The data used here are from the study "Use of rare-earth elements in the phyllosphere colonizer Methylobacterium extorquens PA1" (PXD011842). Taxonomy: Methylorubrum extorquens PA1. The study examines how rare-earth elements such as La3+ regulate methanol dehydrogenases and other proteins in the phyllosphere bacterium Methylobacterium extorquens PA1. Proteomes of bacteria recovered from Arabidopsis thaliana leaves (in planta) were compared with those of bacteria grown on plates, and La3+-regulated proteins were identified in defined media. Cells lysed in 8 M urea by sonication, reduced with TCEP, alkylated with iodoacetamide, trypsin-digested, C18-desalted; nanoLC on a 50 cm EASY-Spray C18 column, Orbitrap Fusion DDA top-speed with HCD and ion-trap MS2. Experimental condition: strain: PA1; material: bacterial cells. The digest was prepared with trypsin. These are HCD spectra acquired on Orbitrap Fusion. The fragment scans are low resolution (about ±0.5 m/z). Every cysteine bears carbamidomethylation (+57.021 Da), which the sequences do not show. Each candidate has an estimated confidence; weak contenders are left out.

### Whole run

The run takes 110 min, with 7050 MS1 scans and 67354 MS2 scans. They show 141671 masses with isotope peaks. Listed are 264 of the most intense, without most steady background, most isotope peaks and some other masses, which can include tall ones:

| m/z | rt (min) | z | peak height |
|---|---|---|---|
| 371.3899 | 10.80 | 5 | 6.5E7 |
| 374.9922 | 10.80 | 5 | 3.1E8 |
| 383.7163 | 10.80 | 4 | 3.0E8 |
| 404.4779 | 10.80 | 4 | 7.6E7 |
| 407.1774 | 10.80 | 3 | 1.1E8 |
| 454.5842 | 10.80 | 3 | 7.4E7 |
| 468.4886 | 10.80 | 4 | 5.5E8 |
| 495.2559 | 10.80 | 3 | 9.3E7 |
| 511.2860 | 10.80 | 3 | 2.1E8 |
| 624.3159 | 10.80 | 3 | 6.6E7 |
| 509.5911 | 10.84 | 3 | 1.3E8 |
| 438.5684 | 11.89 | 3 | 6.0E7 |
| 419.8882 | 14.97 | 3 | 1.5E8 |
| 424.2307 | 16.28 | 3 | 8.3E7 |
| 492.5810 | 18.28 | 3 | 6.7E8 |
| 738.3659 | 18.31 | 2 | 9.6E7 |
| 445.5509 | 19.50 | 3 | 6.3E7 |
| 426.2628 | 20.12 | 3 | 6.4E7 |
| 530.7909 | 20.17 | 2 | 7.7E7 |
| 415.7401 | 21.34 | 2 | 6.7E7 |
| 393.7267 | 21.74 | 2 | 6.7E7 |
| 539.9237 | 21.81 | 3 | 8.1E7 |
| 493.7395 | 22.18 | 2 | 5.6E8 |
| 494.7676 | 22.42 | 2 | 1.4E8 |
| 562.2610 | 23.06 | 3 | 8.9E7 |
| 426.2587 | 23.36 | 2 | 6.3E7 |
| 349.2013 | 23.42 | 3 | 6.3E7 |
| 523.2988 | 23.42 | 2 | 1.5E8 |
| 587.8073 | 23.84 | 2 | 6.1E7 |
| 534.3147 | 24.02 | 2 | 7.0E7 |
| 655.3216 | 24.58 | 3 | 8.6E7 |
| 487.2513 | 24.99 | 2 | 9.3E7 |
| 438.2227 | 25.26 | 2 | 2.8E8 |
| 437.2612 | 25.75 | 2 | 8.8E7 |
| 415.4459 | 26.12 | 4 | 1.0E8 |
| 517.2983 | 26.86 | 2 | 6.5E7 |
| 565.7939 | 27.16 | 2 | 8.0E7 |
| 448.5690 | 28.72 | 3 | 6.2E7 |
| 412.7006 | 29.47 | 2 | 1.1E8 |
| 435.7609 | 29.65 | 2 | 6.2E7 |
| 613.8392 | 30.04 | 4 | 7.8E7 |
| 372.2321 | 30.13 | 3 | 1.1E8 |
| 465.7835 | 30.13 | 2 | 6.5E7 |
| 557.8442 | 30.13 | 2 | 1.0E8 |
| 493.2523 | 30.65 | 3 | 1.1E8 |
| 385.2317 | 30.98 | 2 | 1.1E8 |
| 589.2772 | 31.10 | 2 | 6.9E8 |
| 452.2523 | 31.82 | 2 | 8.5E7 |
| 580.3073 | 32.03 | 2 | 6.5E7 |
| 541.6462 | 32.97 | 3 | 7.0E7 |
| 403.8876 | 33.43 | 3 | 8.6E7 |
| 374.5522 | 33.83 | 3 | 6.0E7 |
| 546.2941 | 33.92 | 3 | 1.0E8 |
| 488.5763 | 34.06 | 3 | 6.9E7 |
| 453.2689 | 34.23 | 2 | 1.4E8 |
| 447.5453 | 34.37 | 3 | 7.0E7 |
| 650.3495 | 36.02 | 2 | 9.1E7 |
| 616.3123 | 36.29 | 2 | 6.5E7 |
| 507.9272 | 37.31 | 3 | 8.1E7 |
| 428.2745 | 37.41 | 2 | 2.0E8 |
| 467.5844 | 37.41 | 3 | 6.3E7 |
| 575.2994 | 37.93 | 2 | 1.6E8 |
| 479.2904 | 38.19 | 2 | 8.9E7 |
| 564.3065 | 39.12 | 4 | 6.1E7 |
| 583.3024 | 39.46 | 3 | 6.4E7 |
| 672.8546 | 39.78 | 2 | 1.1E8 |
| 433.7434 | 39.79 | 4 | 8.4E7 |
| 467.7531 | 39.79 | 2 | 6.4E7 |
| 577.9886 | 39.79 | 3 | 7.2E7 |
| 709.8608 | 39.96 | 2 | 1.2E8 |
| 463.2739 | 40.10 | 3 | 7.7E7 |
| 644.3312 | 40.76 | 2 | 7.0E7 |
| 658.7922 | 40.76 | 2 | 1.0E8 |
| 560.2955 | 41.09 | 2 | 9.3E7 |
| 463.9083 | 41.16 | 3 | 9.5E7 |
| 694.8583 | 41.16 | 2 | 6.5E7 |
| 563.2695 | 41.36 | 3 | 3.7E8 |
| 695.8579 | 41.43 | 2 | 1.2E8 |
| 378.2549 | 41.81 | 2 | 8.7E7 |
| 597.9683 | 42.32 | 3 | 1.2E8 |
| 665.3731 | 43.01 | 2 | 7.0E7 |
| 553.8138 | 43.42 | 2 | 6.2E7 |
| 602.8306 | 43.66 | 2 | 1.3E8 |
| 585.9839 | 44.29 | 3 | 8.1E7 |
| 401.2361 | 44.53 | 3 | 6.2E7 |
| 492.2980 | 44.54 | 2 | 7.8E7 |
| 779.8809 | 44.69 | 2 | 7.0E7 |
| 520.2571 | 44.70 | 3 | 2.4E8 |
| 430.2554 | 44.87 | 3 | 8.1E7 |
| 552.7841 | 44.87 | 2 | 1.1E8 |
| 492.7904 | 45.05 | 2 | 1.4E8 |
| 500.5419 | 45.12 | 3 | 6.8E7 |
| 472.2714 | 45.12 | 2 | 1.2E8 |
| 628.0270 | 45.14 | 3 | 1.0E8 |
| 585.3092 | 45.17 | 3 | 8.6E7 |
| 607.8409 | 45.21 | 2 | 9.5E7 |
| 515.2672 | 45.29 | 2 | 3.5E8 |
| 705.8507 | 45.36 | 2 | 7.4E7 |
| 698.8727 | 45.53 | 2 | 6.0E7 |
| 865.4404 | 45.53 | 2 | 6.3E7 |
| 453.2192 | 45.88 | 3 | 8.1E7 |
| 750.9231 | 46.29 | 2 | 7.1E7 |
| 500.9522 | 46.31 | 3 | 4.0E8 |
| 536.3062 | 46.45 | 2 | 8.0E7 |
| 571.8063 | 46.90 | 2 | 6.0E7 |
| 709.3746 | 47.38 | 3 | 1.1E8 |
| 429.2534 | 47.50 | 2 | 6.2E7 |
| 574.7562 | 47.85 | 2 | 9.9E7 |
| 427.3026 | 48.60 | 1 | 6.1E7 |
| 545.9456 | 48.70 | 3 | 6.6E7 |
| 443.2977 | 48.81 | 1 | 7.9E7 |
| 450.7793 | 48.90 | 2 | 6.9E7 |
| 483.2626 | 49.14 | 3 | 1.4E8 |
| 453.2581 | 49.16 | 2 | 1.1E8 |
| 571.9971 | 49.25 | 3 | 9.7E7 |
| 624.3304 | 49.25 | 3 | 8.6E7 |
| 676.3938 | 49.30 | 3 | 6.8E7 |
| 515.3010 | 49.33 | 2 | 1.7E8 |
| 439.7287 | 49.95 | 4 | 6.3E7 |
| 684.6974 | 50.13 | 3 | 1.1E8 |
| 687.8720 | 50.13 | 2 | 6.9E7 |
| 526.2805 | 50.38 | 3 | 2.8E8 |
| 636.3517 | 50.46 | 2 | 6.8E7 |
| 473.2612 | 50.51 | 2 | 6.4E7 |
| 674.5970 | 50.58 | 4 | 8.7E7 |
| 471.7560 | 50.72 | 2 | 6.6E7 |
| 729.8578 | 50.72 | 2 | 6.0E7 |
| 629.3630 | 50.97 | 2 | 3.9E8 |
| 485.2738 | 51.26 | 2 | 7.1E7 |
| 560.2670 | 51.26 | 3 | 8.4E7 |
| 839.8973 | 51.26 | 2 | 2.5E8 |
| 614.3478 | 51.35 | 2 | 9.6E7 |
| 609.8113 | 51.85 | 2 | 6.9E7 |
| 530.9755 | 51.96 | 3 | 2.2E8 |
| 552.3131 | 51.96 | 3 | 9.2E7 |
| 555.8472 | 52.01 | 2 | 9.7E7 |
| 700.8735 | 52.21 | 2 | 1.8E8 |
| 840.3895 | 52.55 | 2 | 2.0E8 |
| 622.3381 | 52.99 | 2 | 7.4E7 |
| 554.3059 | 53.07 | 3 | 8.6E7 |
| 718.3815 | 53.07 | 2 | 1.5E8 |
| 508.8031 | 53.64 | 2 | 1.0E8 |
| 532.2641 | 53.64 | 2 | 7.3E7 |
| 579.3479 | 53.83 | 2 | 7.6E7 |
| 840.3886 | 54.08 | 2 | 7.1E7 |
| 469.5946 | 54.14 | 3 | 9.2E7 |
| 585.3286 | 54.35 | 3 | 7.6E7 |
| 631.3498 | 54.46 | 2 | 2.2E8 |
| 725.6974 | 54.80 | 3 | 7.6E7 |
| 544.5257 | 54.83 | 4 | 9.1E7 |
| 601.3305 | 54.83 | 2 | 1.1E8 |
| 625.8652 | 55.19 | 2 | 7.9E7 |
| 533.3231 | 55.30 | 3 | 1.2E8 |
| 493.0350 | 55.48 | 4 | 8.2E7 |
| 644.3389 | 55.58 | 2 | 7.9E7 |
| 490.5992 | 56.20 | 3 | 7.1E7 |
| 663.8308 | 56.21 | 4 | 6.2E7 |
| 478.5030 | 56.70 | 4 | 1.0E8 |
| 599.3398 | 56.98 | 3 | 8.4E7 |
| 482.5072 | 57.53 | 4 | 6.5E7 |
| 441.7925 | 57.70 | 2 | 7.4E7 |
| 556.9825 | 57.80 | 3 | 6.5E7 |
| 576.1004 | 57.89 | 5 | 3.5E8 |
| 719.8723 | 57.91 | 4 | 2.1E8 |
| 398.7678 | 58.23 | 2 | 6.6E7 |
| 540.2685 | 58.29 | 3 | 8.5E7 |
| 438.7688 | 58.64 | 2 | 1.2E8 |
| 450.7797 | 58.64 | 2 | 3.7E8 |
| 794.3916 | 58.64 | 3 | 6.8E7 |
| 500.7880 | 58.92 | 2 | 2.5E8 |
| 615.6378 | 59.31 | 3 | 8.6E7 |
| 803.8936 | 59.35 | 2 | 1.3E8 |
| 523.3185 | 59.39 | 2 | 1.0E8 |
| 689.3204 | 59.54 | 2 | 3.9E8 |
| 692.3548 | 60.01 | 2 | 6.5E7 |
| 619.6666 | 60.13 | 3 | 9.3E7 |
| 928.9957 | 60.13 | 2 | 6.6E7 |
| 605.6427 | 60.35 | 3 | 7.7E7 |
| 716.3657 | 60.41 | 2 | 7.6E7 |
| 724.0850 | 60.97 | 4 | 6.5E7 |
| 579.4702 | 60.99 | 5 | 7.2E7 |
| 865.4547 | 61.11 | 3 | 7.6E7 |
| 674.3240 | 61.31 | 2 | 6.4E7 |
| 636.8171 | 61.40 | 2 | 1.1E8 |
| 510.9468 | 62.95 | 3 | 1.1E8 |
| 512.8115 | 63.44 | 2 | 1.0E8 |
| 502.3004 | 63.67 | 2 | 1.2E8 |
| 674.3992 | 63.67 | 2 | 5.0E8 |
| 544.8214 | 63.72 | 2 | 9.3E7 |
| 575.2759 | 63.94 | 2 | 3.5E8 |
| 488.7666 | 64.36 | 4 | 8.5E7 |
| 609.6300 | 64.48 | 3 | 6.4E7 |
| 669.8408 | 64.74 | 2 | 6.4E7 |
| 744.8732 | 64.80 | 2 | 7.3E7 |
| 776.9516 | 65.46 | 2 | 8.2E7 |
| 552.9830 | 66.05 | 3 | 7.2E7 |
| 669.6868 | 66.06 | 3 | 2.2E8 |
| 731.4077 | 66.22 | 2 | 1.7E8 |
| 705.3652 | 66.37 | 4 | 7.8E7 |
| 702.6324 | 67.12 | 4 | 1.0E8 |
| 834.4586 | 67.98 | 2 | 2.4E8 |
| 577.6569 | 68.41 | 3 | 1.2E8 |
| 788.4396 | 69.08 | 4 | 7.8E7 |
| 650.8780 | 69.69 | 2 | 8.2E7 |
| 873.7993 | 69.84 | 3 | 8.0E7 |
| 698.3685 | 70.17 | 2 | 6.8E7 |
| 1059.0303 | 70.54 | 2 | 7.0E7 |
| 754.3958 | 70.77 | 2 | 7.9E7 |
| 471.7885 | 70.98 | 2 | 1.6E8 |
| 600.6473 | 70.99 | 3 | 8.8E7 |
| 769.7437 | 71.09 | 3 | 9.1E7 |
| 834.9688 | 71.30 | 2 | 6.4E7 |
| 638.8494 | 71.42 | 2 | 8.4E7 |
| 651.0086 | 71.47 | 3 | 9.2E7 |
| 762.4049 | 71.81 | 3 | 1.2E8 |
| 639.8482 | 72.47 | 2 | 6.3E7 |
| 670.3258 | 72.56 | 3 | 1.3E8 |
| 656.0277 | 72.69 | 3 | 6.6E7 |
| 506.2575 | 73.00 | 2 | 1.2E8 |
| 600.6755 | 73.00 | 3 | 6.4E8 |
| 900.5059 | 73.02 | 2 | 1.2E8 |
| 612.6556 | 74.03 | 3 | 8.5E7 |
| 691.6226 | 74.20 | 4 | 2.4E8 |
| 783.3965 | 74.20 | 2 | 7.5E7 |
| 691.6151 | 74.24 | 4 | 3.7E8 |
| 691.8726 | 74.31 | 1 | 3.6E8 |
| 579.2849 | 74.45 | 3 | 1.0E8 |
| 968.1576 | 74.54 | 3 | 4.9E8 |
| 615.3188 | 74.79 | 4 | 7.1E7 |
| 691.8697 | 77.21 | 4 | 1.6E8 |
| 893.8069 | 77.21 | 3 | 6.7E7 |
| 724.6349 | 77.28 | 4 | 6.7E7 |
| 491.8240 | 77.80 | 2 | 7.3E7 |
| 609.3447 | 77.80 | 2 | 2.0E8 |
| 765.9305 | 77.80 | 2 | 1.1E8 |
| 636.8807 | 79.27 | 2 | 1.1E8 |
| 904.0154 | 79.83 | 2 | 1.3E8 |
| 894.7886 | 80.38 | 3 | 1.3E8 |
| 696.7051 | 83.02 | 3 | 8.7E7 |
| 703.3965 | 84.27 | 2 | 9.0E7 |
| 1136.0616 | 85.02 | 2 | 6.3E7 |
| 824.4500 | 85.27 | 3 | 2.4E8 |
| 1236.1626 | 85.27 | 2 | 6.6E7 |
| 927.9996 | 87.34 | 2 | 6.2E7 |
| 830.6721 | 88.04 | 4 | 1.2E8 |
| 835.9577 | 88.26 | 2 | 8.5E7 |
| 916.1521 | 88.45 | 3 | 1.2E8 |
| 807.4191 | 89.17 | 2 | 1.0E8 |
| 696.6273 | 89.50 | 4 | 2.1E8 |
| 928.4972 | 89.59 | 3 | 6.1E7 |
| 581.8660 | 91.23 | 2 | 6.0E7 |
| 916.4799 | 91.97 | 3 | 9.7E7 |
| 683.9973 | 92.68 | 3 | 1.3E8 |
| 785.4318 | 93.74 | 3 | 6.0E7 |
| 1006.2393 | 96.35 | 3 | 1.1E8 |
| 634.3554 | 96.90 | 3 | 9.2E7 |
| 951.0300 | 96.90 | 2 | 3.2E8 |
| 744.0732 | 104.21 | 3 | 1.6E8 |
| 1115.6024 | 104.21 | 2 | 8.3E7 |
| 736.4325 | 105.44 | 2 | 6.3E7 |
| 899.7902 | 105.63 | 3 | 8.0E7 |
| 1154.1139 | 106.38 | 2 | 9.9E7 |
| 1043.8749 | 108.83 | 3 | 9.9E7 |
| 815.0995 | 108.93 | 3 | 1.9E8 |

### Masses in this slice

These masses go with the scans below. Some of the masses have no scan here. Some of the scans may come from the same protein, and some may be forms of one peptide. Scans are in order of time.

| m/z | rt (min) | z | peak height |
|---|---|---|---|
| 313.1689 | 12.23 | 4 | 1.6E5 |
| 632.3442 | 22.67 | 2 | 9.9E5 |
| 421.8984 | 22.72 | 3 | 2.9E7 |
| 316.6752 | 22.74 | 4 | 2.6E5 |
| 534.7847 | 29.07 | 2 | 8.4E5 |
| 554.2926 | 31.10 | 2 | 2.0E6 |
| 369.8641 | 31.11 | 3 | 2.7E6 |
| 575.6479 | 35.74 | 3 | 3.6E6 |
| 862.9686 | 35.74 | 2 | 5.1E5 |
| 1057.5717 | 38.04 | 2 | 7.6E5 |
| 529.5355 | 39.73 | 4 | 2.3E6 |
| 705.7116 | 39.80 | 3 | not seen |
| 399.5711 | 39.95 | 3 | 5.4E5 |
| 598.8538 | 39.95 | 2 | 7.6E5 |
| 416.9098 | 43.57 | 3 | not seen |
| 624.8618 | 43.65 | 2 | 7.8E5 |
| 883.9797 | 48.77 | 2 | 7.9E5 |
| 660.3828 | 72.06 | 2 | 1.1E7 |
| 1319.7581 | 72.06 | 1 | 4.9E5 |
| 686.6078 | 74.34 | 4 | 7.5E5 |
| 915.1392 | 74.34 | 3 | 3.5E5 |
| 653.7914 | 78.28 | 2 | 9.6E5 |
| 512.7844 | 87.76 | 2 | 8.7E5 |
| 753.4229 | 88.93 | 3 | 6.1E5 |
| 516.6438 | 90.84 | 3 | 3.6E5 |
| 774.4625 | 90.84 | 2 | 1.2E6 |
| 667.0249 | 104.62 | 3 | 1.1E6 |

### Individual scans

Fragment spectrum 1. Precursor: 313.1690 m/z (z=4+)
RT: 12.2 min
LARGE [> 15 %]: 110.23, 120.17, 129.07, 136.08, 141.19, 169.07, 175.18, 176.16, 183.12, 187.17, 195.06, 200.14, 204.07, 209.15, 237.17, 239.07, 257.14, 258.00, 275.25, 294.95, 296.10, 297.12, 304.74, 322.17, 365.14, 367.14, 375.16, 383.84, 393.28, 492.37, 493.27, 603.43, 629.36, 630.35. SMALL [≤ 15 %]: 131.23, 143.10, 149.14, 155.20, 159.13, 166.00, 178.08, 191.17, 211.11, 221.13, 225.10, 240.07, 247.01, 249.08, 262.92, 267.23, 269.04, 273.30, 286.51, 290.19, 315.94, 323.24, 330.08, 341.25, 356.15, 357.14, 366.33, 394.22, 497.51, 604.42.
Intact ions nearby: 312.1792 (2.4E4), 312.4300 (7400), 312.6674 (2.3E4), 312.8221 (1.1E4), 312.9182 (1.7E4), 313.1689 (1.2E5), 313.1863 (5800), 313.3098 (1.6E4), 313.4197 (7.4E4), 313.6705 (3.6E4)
Best hit: QGAGAVHHVAFR
Match confidence: 0.99
From: Ring-cleaving dioxygenase (KEC54_13105, A0AAX3WPD1, Methylorubrum extorquens)
Marked peaks: 110.23 = H immonium; 120.17 = F immonium; 169.07 = b2-NH3; 175.18 = y1; 257.14 = b3; 322.17 = y2; 383.84 = y6++; 393.28 = y3; 394.22 = y3 isotope; 492.37 = y4; 493.27 = y4 isotope; 497.51 = y9++; 629.36 = y5; 630.35 = y5 isotope

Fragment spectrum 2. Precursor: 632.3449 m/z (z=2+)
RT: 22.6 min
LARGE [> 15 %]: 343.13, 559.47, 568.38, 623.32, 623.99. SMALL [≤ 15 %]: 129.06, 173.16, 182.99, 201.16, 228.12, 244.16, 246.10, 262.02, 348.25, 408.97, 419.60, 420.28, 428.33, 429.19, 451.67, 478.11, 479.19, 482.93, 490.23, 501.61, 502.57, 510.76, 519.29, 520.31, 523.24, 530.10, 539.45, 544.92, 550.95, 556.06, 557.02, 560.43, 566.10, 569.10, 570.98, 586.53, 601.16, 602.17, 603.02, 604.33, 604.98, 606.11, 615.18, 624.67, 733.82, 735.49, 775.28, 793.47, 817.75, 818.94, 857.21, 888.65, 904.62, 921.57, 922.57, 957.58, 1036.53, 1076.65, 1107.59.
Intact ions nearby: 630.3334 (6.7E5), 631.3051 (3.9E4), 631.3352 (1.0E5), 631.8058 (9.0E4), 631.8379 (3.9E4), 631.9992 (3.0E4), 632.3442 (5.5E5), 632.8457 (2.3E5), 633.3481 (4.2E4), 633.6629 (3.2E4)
Best hit: RADGSVIRFDK
Match confidence: 0.99
From: Large ribosomal subunit protein uL14 (rplN, A9W4T0, Methylorubrum extorquens)
Marked peaks: 343.13 = b3; 428.33 = b8++; 559.47 = b10++; 568.38 = b6-H2O; 569.10 = b6-NH3; 586.53 = b6; 623.32 = precursor-H2O++; 904.62 = y8-NH3; 921.57 = y8; 922.57 = y8 isotope

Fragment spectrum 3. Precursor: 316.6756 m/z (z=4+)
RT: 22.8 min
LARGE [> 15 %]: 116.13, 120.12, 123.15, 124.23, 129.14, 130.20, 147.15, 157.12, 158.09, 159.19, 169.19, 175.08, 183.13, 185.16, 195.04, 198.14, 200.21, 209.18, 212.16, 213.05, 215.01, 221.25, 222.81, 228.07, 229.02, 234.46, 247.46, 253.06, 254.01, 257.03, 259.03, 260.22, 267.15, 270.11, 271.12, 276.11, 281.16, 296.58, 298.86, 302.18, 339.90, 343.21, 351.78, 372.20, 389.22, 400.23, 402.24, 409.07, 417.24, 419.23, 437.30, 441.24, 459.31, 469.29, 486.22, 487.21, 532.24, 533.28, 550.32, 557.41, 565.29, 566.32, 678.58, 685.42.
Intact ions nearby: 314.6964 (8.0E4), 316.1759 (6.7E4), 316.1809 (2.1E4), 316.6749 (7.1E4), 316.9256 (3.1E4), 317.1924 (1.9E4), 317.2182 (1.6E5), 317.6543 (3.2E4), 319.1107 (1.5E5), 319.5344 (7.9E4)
Best hit: RADGSVIRFDK
Match confidence: 0.99
From: Large ribosomal subunit protein uL14 (rplN, A9W4T0, Methylorubrum extorquens)
Marked peaks: 120.12 = F immonium; 129.14 = a1 or y1-H2O; 147.15 = y1; 200.21 = a2; 228.07 = b2; 339.90 = y5++; 343.21 = b3; 389.22 = y6++; 400.23 = b4; 409.07 = y3; 487.21 = b5; 565.29 = y4; 678.58 = y5

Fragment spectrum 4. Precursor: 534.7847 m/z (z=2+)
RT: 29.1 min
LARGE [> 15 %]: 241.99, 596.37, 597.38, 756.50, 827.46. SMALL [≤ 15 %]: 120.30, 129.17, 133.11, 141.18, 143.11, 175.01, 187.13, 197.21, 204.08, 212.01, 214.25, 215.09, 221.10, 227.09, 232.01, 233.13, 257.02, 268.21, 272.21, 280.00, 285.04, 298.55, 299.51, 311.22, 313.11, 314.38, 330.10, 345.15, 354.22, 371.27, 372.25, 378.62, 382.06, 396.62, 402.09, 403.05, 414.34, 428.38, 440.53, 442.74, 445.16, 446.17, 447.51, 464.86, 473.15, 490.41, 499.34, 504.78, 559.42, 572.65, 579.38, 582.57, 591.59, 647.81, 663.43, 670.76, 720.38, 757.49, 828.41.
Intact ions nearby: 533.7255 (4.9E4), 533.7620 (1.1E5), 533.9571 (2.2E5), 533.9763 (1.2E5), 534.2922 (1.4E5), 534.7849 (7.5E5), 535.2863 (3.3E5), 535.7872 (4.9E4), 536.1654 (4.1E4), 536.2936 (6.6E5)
Best hit: AGLACPQPVR
Match confidence: 0.99
From: Homoserine kinase (thrB, B7KPS0, Methylorubrum extorquens)
Marked peaks: 129.17 = b2; 175.01 = y1; 214.25 = a3; 241.99 = b3; 285.04 = a4; 313.11 = b4; 354.22 = y3-NH3; 371.27 = y3; 372.25 = y3 isotope; 378.62 = y6++; 473.15 = b5; 499.34 = y4; 579.38 = y5-NH3; 596.37 = y5; 597.38 = y5 isotope; 756.50 = y6; 757.49 = y6 isotope; 827.46 = y7; 828.41 = y7 isotope

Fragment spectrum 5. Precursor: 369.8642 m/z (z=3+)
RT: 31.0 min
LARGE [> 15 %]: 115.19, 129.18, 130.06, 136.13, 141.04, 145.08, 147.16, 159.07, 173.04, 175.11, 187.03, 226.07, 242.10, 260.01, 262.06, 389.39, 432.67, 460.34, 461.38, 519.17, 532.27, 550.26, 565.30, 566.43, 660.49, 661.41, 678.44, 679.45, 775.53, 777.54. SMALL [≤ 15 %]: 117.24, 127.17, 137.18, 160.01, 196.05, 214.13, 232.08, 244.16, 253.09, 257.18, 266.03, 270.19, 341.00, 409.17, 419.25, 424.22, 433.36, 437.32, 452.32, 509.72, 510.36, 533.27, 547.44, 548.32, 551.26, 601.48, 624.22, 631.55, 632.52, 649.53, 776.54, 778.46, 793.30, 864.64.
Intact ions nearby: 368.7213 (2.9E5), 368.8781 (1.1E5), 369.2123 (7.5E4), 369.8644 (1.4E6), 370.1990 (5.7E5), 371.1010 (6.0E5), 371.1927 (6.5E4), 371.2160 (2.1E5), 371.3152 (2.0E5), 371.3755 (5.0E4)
Against scan 3, this peptide measures about 156.10 Da lighter. Recurring here: scan 3's y1, y3, y4, y5 and y6++. Shifted by that mass: that scan's b3 to 187.03 (b2 here), b4 to 244.16 (b3 here).
Best hit: ADGSVIRFDK
Match confidence: 0.99
From: Large ribosomal subunit protein uL14 (rplN, A9W4T0, Methylorubrum extorquens)
Marked peaks: 129.18 = y1-H2O; 130.06 = y1-NH3; 147.16 = y1; 159.07 = a2; 187.03 = b2; 226.07 = b3-H2O; 244.16 = b3; 262.06 = y2; 389.39 = y6++; 409.17 = y3; 461.38 = y8++; 565.30 = y4; 566.43 = y4 isotope; 678.44 = y5; 679.45 = y5 isotope; 777.54 = y6; 778.46 = y6 isotope; 864.64 = y7

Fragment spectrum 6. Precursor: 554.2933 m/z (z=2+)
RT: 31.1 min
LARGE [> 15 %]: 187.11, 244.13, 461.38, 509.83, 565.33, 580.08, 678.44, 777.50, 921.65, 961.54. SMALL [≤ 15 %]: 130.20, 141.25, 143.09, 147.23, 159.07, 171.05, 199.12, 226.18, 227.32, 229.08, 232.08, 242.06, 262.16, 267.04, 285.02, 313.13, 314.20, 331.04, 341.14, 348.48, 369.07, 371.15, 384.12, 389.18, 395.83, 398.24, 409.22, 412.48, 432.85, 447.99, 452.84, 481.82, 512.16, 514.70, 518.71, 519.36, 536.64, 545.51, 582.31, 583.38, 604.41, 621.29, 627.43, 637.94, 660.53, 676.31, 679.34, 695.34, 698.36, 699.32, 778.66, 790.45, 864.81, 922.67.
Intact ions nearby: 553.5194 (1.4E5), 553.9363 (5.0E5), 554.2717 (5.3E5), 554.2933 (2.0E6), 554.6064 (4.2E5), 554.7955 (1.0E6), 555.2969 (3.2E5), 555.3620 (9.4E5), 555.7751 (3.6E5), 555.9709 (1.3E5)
Same neutral mass as scan 5, in a different charge state and at about the same time. Recurring here: scan 5's b3, y1, y2, y3, y4, y5, y6 and y8++.
Best hit: ADGSVIRFDK
Match confidence: 0.99
From: Large ribosomal subunit protein uL14 (rplN, A9W4T0, Methylorubrum extorquens)
Marked peaks: 130.20 = y1-NH3; 147.23 = y1; 159.07 = a2; 187.11 = b2; 226.18 = b3-H2O; 244.13 = b3; 262.16 = y2; 313.13 = b4-H2O; 409.22 = y3; 432.85 = y7++; 461.38 = y8++; 509.83 = y9-H2O++; 518.71 = y9++; 545.51 = precursor-H2O++; 565.33 = y4; 678.44 = y5; 679.34 = y5 isotope; 699.32 = b7; 777.50 = y6; 778.66 = y6 isotope; 921.65 = y8; 922.67 = y8 isotope; 961.54 = b9

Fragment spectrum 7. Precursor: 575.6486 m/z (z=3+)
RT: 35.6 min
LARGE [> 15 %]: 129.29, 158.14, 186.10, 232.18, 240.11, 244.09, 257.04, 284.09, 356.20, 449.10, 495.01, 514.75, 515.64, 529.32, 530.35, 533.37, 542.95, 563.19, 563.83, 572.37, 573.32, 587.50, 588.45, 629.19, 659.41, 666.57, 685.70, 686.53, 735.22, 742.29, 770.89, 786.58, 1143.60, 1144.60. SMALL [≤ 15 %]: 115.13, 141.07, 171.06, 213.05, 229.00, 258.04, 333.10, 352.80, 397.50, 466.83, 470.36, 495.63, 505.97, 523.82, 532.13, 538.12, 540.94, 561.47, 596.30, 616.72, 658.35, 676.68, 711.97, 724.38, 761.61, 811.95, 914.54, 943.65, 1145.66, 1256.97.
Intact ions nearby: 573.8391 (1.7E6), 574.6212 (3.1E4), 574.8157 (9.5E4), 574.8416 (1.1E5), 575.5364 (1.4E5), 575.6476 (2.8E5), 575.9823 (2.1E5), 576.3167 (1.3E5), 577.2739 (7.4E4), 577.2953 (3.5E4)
Best hit: NAAVLIN(deam)NQKEPVGTR
Match confidence: 0.75
Alternative assignments: NAAVLINN(deam)QKEPVGTR, probability 0.20
Too few site-determining ions to place the modification firmly.
From: Large ribosomal subunit protein uL14 (rplN, A9W4T0, Methylorubrum extorquens)
Marked peaks for the first candidate: 158.14 = a2; 186.10 = b2; 240.11 = b3-NH3; 257.04 = b3; 333.10 = y3; 356.20 = b4; 470.36 = b9++; 505.97 = y9-H2O++; 514.75 = y9++; 529.32 = y5; 572.37 = y10++; 629.19 = y11++; 658.35 = y6; 685.70 = y12++; 735.22 = y13++; 761.61 = y14-H2O++; 770.89 = y14++; 786.58 = y7; 914.54 = y8; 1143.60 = y10; 1144.60 = y10 isotope

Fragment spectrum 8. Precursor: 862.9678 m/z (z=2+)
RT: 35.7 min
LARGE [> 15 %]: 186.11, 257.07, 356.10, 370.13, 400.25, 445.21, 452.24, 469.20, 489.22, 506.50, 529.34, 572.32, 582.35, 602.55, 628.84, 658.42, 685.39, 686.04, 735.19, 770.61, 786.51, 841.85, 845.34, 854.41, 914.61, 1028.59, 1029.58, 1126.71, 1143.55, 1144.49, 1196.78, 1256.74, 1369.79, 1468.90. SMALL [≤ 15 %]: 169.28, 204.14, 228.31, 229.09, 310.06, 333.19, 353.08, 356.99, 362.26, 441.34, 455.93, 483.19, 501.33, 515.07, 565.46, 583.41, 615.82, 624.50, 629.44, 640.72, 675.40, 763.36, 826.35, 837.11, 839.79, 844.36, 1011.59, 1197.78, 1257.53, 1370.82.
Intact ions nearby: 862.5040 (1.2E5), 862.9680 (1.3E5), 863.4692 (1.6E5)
Best hit: NAAVLINN(deam)QKEPVGTR
Match confidence: 0.55
Alternative assignments: NAAVLIN(deam)NQKEPVGTR, probability 0.40
Too few site-determining ions to place the modification firmly.
From: Large ribosomal subunit protein uL14 (rplN, A9W4T0, Methylorubrum extorquens)
Marked peaks for the first candidate: 186.11 = b2; 229.09 = a3; 257.07 = b3; 333.19 = y3; 356.10 = b4; 356.99 = b4 isotope; 441.34 = a5; 452.24 = b5-NH3; 469.20 = b5; 529.34 = y5; 565.46 = b6-NH3; 572.32 = y10++; 582.35 = b6; 628.84 = y11++; 658.42 = y6; 685.39 = y12++; 735.19 = y13++; 770.61 = y14++; 786.51 = y7; 854.41 = precursor-H2O++; 914.61 = y8; 1011.59 = y9-H2O; 1029.58 = y9; 1143.55 = y10; 1144.49 = y10 isotope; 1196.78 = b11; 1197.78 = b11 isotope; 1256.74 = y11; 1369.79 = y12; 1370.82 = y12 isotope; 1468.90 = y13

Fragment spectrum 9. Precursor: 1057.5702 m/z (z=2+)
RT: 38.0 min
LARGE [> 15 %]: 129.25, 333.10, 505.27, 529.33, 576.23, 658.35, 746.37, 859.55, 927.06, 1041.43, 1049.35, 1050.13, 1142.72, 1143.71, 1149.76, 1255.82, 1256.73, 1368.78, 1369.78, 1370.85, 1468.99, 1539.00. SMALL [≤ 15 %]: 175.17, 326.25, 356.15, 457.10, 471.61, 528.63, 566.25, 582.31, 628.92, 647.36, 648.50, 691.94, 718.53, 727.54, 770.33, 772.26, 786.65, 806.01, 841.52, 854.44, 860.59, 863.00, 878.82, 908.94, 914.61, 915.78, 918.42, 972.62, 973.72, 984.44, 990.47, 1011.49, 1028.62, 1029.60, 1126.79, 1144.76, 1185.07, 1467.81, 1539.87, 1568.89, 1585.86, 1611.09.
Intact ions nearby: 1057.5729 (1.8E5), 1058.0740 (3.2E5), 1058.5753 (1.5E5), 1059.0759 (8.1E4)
Best hit: FDKNAAVLINNQKEPVGTR
Match confidence: 0.99
From: Large ribosomal subunit protein uL14 (rplN, A9W4T0, Methylorubrum extorquens)
Marked peaks: 175.17 = y1; 333.10 = y3; 505.27 = b4; 529.33 = y5; 576.23 = b5; 647.36 = b6; 658.35 = y6; 746.37 = b7; 786.65 = y7; 841.52 = b8-H2O; 859.55 = b8; 860.59 = b8 isotope; 914.61 = y8; 915.78 = y8 isotope; 972.62 = b9; 973.72 = b9 isotope; 1011.49 = y9-NH3; 1028.62 = y9; 1029.60 = y9 isotope; 1142.72 = y10; 1255.82 = y11; 1368.78 = y12; 1467.81 = y13; 1539.00 = y14; 1539.87 = y14 isotope; 1568.89 = b14-NH3; 1585.86 = b14

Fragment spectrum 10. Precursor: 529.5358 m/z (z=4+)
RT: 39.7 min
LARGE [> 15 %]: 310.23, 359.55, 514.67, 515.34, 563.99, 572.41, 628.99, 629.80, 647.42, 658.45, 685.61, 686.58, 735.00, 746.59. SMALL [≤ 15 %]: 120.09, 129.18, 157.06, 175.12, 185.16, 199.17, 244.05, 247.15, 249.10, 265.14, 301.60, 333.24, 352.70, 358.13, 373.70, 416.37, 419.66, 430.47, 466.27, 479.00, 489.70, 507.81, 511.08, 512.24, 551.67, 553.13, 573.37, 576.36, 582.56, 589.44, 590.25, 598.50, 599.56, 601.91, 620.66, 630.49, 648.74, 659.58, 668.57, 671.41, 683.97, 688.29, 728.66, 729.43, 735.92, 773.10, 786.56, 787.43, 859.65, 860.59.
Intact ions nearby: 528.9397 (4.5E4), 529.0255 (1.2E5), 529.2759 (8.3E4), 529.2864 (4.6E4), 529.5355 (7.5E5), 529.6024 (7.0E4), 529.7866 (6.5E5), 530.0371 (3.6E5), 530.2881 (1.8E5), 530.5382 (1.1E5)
Best hit: FDKNAAVLIN(deam)NQKEPVGTR
Match confidence: 0.45
Alternative assignments: FDKNAAVLINN(deam)QKEPVGTR, probability 0.40; FDKNAAVLINNQ(deam)KEPVGTR, probability 0.10
Too few site-determining ions to place the modification firmly.
From: Large ribosomal subunit protein uL14 (rplN, A9W4T0, Methylorubrum extorquens)
Marked peaks for the first candidate: 175.12 = y1; 333.24 = y3; 430.47 = b8++; 572.41 = y10++; 576.36 = b5; 628.99 = y11++; 647.42 = b6; 658.45 = y6; 659.58 = y6 isotope; 685.61 = y12++; 735.00 = y13++; 746.59 = b7; 786.56 = y7; 859.65 = b8

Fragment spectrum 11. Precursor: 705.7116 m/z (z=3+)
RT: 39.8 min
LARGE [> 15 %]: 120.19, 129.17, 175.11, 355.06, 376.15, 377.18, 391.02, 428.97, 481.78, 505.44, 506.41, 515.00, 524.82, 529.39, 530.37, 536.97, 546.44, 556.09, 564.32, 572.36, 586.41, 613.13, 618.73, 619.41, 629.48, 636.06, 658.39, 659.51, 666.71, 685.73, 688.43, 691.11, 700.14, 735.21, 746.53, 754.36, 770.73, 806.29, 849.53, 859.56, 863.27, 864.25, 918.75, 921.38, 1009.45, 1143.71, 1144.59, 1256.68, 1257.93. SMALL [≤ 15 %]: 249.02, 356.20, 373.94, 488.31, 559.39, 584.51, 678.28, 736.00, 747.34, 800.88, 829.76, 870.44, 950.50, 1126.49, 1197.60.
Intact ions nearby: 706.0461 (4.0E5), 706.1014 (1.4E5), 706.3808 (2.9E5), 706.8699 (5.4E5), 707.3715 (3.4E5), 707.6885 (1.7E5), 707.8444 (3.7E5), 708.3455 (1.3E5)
Relative to scan 9, the neutral mass is about 0.99 Da heavier. Shared peaks include scan 9's b4, b7, b8, y1, y5 and y6.
Best hit: FDKNAAVLIN(deam)NQKEPVGTR
Match confidence: 0.60
Alternative assignments: FDKNAAVLINN(deam)QKEPVGTR, probability 0.20; FDKNAAVLINNQ(deam)KEPVGTR, probability 0.15
Too few site-determining ions to place the modification firmly.
From: Large ribosomal subunit protein uL14 (rplN, A9W4T0, Methylorubrum extorquens)
Marked peaks for the first candidate: 120.19 = F immonium; 175.11 = y1; 373.94 = b7++; 488.31 = b4-NH3; 505.44 = b4; 515.00 = y9++; 529.39 = y5; 530.37 = y5 isotope; 559.39 = b5-NH3; 572.36 = y10++; 618.73 = y17+++; 619.41 = a6; 658.39 = y6; 659.51 = y6 isotope; 685.73 = y12++; 700.14 = precursor-H2O+++; 735.21 = y13++; 746.53 = b7; 770.73 = y14++; 806.29 = y15++; 859.56 = b8; 863.27 = y16++; 1143.71 = y10; 1144.59 = y10 isotope; 1256.68 = y11

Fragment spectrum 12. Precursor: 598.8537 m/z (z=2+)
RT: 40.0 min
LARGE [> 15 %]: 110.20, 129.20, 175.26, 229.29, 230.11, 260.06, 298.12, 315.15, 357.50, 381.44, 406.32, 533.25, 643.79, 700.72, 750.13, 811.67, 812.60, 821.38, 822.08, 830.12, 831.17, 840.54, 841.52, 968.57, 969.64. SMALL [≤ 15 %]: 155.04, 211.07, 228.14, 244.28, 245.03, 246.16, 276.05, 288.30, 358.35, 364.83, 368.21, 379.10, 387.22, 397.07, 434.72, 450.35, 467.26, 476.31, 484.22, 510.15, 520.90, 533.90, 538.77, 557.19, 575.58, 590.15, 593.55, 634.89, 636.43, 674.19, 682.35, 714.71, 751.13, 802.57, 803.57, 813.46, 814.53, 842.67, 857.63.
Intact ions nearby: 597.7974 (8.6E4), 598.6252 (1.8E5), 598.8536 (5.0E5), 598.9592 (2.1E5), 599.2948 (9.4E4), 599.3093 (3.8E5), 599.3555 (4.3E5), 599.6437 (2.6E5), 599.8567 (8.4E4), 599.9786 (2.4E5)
Best hit: RAEIEAGLKPL
Match confidence: 0.90
From: Ring-cleaving dioxygenase (KEC54_13105, A0AAX3WPD1, Methylorubrum extorquens)
Marked peaks: 129.20 = a1; 211.07 = b2-NH3 or y2-H2O; 228.14 = b2; 229.29 = y2; 357.50 = y3 or b3; 520.90 = y10++; 590.15 = precursor-H2O++; 840.54 = y8 or b8; 968.57 = b9; 969.64 = y9

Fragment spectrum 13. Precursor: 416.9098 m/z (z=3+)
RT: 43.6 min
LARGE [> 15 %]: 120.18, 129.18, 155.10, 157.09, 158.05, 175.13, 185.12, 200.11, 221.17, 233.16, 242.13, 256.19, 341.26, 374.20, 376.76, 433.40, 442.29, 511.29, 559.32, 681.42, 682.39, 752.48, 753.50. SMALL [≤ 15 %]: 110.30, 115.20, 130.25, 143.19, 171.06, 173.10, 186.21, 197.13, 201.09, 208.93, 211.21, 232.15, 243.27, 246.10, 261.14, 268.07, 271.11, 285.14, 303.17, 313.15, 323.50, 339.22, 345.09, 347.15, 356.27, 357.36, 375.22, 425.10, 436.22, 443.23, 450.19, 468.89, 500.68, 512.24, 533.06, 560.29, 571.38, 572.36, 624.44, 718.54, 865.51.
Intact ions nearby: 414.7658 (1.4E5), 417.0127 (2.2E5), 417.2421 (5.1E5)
Best hit: ALGAALAGLHAAGR
Match confidence: 0.99
From: Homoserine kinase (thrB, B7KPS0, Methylorubrum extorquens)
Marked peaks: 157.09 = a2 or y1-H2O; 175.13 = y1; 185.12 = b2; 232.15 = y2; 242.13 = b3; 256.19 = y5++; 285.14 = y3-H2O or b7++; 303.17 = y3; 313.15 = b4 or b8++; 341.26 = y7++; 374.20 = y4; 375.22 = y4 isotope; 376.76 = y8++; 433.40 = y9++; 468.89 = y10++; 511.29 = y5; 512.24 = y5 isotope; 533.06 = y12++; 624.44 = y6; 681.42 = y7; 682.39 = y7 isotope; 752.48 = y8; 753.50 = y8 isotope; 865.51 = y9

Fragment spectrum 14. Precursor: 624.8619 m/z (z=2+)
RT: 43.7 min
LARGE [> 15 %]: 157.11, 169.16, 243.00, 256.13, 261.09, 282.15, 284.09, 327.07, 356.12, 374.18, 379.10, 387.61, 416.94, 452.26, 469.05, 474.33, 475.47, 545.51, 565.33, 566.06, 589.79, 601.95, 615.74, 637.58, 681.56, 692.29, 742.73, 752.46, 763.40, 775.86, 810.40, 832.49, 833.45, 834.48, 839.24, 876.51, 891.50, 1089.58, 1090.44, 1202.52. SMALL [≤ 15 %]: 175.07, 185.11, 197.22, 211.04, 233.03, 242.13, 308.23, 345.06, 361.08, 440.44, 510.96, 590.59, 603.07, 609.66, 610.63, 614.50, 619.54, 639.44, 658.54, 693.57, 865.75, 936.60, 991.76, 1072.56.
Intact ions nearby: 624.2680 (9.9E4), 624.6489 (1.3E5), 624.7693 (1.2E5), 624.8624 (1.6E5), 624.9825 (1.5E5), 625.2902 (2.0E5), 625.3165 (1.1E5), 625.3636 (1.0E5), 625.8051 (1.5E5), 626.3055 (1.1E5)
Same neutral mass as scan 13, in a different charge state and at about the same time. The peaks in common include scan 13's b2, b3, y1, y4, y7, y8 and y9.
Best hit: ALGAALAGLHAAGR
Match confidence: 0.90
From: Homoserine kinase (thrB, B7KPS0, Methylorubrum extorquens)
Marked peaks: 157.11 = a2 or y1-H2O; 175.07 = y1; 185.11 = b2; 242.13 = b3; 356.12 = y4-H2O or a5; 374.18 = y4; 589.79 = y13++; 615.74 = precursor-H2O++; 681.56 = y7; 752.46 = y8; 865.75 = y9; 936.60 = y10

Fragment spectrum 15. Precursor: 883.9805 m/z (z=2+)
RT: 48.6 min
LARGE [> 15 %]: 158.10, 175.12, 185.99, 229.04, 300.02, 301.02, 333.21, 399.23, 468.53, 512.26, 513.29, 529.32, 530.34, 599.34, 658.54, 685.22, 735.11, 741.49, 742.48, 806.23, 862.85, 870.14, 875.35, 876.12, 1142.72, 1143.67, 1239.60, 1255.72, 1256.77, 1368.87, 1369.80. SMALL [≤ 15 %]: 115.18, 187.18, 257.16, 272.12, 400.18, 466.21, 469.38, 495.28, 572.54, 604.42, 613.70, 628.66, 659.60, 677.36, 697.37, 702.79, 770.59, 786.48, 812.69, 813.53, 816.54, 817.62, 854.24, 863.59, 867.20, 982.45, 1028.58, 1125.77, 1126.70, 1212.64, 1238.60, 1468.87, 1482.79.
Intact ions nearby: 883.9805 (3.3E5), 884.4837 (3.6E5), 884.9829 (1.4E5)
Relative to scan 9, this peptide measures about 347.18 Da lighter. Recurring here: that scan's y3, y5, y6, y7, y9, y10, y11 and y12. Moved by the same mass: that scan's b4 to 158.10 (b1 here), b5 to 229.04 (b2 here), b6 to 300.02 (b3 here), b7 to 399.23 (b4 here), b8 to 512.26 (b5 here).
Best hit: (carb)-NAAVLINNQKEPVGTR
Match confidence: 0.85
From: Large ribosomal subunit protein uL14 (rplN, A9W4T0, Methylorubrum extorquens)
Marked peaks: 158.10 = b1; 175.12 = y1; 229.04 = b2; 272.12 = a3; 300.02 = b3; 333.21 = y3; 399.23 = b4; 400.18 = b4 isotope; 495.28 = b5-NH3; 512.26 = b5; 529.32 = y5; 530.34 = y5 isotope; 628.66 = y11++; 658.54 = y6; 659.60 = y6 isotope; 685.22 = y12++; 786.48 = y7; 1028.58 = y9; 1142.72 = y10; 1143.67 = y10 isotope; 1238.60 = b11; 1255.72 = y11; 1256.77 = y11 isotope; 1368.87 = y12

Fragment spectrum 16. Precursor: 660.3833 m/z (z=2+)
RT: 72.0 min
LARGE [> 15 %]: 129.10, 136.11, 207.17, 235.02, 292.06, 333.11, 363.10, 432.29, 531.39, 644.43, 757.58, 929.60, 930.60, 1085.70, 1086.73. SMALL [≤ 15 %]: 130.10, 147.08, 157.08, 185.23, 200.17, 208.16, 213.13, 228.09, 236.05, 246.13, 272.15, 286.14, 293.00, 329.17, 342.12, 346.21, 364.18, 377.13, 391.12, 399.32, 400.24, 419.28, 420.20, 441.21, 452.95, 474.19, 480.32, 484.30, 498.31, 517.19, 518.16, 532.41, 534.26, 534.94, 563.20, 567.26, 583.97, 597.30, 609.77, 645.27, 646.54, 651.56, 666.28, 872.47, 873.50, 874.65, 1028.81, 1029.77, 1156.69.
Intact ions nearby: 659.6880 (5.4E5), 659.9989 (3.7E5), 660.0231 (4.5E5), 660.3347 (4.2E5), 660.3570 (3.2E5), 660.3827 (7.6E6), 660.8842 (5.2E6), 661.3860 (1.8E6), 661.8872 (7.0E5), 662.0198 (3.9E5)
Best hit: YAGVGDIIVVSVK
Match confidence: 0.99
From: Large ribosomal subunit protein uL14 (rplN, A9W4T0, Methylorubrum extorquens)
Marked peaks: 129.10 = y1-H2O; 147.08 = y1; 207.17 = a2; 228.09 = y2-H2O; 235.02 = b2; 246.13 = y2; 292.06 = b3; 333.11 = y3; 363.10 = a4; 391.12 = b4; 432.29 = y4; 531.39 = y5; 532.41 = y5 isotope; 563.20 = b6; 644.43 = y6; 645.27 = y6 isotope; 651.56 = precursor-H2O++; 757.58 = y7; 872.47 = y8; 873.50 = y8 isotope; 929.60 = y9; 930.60 = y9 isotope; 1085.70 = y11; 1086.73 = y11 isotope; 1156.69 = y12

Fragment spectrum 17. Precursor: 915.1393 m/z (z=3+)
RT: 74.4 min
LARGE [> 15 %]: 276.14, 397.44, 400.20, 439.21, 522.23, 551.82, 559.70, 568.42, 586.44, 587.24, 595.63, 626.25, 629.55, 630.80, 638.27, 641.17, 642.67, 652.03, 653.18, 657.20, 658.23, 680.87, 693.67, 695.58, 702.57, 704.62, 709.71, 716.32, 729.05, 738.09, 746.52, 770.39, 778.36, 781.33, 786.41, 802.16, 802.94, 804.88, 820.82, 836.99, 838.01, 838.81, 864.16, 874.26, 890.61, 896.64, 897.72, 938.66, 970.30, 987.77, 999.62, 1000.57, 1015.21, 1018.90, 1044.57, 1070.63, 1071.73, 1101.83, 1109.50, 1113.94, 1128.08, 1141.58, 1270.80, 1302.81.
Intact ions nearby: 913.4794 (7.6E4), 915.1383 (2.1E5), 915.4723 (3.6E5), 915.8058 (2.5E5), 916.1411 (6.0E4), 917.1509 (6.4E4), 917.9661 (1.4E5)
Best hit: MQLTGLHHVTAITAQAADNLAFYTR
Match confidence: 0.99
From: Ring-cleaving dioxygenase (KEC54_13105, A0AAX3WPD1, Methylorubrum extorquens)
Marked peaks: 276.14 = y2; 439.21 = y3; 559.70 = b10++; 586.44 = y4; 595.63 = b11++; 626.25 = b6-H2O; 652.03 = b12++; 657.20 = y5; 658.23 = y5 isotope; 702.57 = b13++; 729.05 = b14-H2O++; 738.09 = b14++; 770.39 = y6; 778.36 = y14++; 781.33 = b7; 802.16 = b15++; 864.16 = y16++ or b17-H2O++; 987.77 = b19++; 999.62 = y8; 1000.57 = y8 isotope; 1070.63 = y9 or b21-H2O++; 1141.58 = y10; 1302.81 = b12

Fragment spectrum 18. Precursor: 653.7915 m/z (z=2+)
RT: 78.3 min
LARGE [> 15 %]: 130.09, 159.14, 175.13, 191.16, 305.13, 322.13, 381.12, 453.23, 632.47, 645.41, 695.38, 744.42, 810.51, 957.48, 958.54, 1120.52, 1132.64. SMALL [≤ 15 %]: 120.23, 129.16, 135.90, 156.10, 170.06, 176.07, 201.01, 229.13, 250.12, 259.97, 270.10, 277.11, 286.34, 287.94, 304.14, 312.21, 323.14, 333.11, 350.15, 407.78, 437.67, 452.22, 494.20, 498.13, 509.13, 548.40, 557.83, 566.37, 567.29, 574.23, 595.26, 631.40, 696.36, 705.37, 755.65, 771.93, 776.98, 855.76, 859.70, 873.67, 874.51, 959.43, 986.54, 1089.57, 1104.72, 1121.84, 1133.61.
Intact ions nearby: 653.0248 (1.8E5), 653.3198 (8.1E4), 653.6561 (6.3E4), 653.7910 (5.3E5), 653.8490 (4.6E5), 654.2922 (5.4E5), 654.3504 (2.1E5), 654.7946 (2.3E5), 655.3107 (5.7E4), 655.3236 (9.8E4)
Best hit: WYFDEIYDR
Match confidence: 0.99
From: NADH-quinone oxidoreductase subunit L (nuoL, A0A1S1P1H6, Methylorubrum extorquens)
Marked peaks: 120.23 = F immonium; 175.13 = y1; 322.13 = a2; 350.15 = b2; 453.23 = y3; 548.40 = y4-H2O; 566.37 = y4; 567.29 = y4 isotope; 695.38 = y5; 696.36 = y5 isotope; 810.51 = y6; 957.48 = y7; 958.54 = y7 isotope; 1120.52 = y8; 1132.64 = b8; 1133.61 = b8 isotope

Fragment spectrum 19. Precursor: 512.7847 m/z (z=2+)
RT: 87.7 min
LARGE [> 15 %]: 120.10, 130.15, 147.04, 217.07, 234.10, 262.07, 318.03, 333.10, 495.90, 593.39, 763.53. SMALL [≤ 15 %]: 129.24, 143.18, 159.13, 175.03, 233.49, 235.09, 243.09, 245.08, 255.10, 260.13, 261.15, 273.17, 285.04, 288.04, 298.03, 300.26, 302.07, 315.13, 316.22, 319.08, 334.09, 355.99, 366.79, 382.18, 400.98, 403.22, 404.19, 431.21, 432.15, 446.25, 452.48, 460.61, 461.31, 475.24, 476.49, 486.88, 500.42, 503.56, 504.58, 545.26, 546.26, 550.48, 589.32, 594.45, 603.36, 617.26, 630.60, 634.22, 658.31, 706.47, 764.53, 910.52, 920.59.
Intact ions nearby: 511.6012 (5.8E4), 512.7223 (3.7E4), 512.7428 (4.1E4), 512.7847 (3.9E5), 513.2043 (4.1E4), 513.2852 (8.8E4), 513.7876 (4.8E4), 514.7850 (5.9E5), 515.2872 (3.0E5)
Best hit: NFGLFLWK
Match confidence: 0.99
From: NADH-quinone oxidoreductase subunit L (nuoL, A0A1S1P1H6, Methylorubrum extorquens)
Marked peaks: 120.10 = F immonium; 130.15 = y1-NH3; 147.04 = y1; 159.13 = W immonium; 234.10 = a2; 245.08 = b2-NH3; 262.07 = b2; 302.07 = b3-NH3; 315.13 = y2-H2O; 319.08 = b3; 333.10 = y2; 382.18 = y6++; 432.15 = b4; 446.25 = y3; 504.58 = precursor-NH3++; 593.39 = y4; 594.45 = y4 isotope; 706.47 = y5; 763.53 = y6; 764.53 = y6 isotope; 910.52 = y7

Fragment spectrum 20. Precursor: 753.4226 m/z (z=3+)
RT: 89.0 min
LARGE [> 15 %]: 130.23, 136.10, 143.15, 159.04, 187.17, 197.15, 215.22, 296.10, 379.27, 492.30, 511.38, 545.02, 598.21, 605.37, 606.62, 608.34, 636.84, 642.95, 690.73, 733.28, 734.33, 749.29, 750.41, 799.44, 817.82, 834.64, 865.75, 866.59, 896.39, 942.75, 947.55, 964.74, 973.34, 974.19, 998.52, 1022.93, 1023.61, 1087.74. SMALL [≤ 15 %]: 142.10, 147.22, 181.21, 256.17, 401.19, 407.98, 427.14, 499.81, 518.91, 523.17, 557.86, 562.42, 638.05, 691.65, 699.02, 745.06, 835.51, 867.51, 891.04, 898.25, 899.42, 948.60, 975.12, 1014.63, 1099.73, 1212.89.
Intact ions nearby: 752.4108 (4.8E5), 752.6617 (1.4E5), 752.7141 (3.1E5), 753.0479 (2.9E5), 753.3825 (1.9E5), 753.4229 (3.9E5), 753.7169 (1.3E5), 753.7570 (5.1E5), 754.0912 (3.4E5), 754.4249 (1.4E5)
Best hit: LTVSQPERTEAVLTQILGFR
Match confidence: 0.99
From: Ring-cleaving dioxygenase (KEC54_13105, A0AAX3WPD1, Methylorubrum extorquens)
Marked peaks: 187.17 = a2; 197.15 = b2-H2O; 215.22 = b2; 379.27 = y3; 401.19 = b4; 492.30 = y4; 511.38 = b5-H2O; 562.42 = b10-H2O++; 605.37 = y5; 608.34 = b6-H2O; 834.64 = y7; 835.51 = y7 isotope; 865.75 = y15++; 947.55 = y8; 948.60 = y8 isotope; 973.34 = y17++; 1022.93 = y18++; 1099.73 = y10-H2O

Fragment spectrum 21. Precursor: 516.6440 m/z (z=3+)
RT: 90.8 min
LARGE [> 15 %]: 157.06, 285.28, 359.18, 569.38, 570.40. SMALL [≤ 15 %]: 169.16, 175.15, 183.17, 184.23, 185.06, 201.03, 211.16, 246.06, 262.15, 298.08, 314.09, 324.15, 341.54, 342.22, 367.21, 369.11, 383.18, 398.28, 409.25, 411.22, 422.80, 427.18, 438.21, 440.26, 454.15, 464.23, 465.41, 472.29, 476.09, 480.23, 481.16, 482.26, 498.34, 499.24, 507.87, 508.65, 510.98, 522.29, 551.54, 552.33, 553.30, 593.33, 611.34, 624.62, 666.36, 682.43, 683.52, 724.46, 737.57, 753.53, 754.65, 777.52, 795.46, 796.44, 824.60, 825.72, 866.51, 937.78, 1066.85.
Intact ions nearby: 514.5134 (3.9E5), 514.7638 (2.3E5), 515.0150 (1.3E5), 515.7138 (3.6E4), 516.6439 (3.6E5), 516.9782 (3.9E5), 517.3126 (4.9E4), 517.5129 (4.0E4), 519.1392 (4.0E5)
Best hit: ALEPAEIAALPILAR
Match confidence: 0.99
From: Homoserine kinase (thrB, B7KPS0, Methylorubrum extorquens)
Marked peaks: 157.06 = a2 or y1-H2O; 175.15 = y1; 185.06 = b2; 285.28 = y5++; 314.09 = b3; 359.18 = y3; 398.28 = b8++; 411.22 = b4; 464.23 = b5-H2O; 472.29 = y4; 482.26 = b5; 552.33 = y5-NH3; 569.38 = y5; 570.40 = y5 isotope; 593.33 = b6-H2O; 611.34 = b6; 682.43 = y6; 683.52 = y6 isotope; 724.46 = b7; 753.53 = y7; 754.65 = y7 isotope; 795.46 = b8; 796.44 = b8 isotope; 824.60 = y8; 825.72 = y8 isotope; 866.51 = b9

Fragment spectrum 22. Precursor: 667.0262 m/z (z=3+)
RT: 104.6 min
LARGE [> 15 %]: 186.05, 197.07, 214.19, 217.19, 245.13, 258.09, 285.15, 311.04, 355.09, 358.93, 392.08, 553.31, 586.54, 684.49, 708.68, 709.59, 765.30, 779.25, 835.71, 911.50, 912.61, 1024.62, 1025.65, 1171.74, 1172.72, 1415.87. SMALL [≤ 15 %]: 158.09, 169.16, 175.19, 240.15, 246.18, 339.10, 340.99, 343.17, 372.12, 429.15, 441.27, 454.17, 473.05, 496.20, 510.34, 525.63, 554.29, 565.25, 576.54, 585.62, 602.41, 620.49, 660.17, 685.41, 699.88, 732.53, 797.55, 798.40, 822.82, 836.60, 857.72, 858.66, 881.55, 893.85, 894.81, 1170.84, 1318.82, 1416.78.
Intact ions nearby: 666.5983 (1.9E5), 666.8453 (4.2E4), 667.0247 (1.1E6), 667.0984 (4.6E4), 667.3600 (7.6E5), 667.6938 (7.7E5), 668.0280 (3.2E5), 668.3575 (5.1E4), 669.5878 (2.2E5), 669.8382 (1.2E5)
Best hit: VNAADLPFFINLMGHLAR
Match confidence: 0.99
From: Homoserine kinase (thrB, B7KPS0, Methylorubrum extorquens)
Marked peaks: 158.09 = y1-NH3; 175.19 = y1; 197.07 = b2-NH3; 214.19 = b2; 246.18 = y2; 285.15 = b3; 454.17 = b5-NH3; 496.20 = y4; 510.34 = y13+++; 553.31 = y5; 554.29 = y5 isotope; 586.54 = y10++; 660.17 = y11++; 684.49 = y6; 685.41 = y6 isotope; 708.68 = y12++; 765.30 = y13++; 797.55 = y7; 822.82 = y14++; 893.85 = y16++; 911.50 = y8; 912.61 = y8 isotope; 1024.62 = y9; 1025.65 = y9 isotope; 1171.74 = y10; 1172.72 = y10 isotope; 1318.82 = y11; 1415.87 = y12; 1416.78 = y12 isotope

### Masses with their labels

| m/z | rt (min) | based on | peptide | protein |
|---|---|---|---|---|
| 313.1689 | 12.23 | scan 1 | QGAGAVHHVAFR | Ring-cleaving dioxygenase (A0AAX3WPD1) |
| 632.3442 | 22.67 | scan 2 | RADGSVIRFDK | rplN |
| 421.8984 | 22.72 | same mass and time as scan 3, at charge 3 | RADGSVIRFDK | rplN |
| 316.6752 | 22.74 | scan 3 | RADGSVIRFDK | rplN |
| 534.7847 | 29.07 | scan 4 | AGLACPQPVR | thrB |
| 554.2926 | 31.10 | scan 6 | ADGSVIRFDK | rplN |
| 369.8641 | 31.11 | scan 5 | ADGSVIRFDK | rplN |
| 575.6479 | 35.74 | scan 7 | NAAVLIN(deam)NQKEPVGTR (site uncertain) | rplN |
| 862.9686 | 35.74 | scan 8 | NAAVLINN(deam)QKEPVGTR (site uncertain) | rplN |
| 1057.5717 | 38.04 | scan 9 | FDKNAAVLINNQKEPVGTR | rplN |
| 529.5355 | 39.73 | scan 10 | FDKNAAVLIN(deam)NQKEPVGTR (site uncertain) | rplN |
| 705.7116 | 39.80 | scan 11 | FDKNAAVLIN(deam)NQKEPVGTR (site uncertain) | rplN |
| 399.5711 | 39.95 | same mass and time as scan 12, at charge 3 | RAEIEAGLKPL | Ring-cleaving dioxygenase (A0AAX3WPD1) |
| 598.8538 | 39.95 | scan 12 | RAEIEAGLKPL | Ring-cleaving dioxygenase (A0AAX3WPD1) |
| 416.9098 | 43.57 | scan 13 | ALGAALAGLHAAGR | thrB |
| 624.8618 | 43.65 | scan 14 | ALGAALAGLHAAGR | thrB |
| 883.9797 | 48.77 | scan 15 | (carb)-NAAVLINNQKEPVGTR | rplN |
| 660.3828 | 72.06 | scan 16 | YAGVGDIIVVSVK | rplN |
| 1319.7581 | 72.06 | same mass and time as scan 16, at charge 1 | YAGVGDIIVVSVK | rplN |
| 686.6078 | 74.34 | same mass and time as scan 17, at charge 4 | MQLTGLHHVTAITAQAADNLAFYTR | Ring-cleaving dioxygenase (A0AAX3WPD1) |
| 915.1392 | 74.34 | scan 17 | MQLTGLHHVTAITAQAADNLAFYTR | Ring-cleaving dioxygenase (A0AAX3WPD1) |
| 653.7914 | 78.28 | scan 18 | WYFDEIYDR | nuoL |
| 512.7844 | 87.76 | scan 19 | NFGLFLWK | nuoL |
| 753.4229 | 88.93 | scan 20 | LTVSQPERTEAVLTQILGFR | Ring-cleaving dioxygenase (A0AAX3WPD1) |
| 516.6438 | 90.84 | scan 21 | ALEPAEIAALPILAR | thrB |
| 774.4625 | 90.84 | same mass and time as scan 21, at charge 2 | ALEPAEIAALPILAR | thrB |
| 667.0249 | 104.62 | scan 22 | VNAADLPFFINLMGHLAR | thrB |

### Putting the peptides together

- Scans 1, 12, 17 and 20: 4 peptides of Ring-cleaving dioxygenase (KEC54_13105, A0AAX3WPD1, Methylorubrum extorquens). These scans cover residues 1-25, 158-177, 215-226 and 300-310 of its 310 residues.
- Scans 2, 3, 5, 6, 7, 8, 9, 10, 11, 15 and 16: 5 peptides of Large ribosomal subunit protein uL14 (rplN, A9W4T0, Methylorubrum extorquens). These scans cover residues 32-44 and 71-97 of its 122 residues.
- Scans 4, 13, 14, 21 and 22: 4 peptides of Homoserine kinase (thrB, B7KPS0, Methylorubrum extorquens). These scans cover residues 65-92, 128-141 and 264-278 of its 329 residues.
- Scans 18 and 19: 2 peptides of NADH-quinone oxidoreductase subunit L (nuoL, A0A1S1P1H6, Methylorubrum extorquens). These scans cover residues 618-626 and 634-641 of its 703 residues.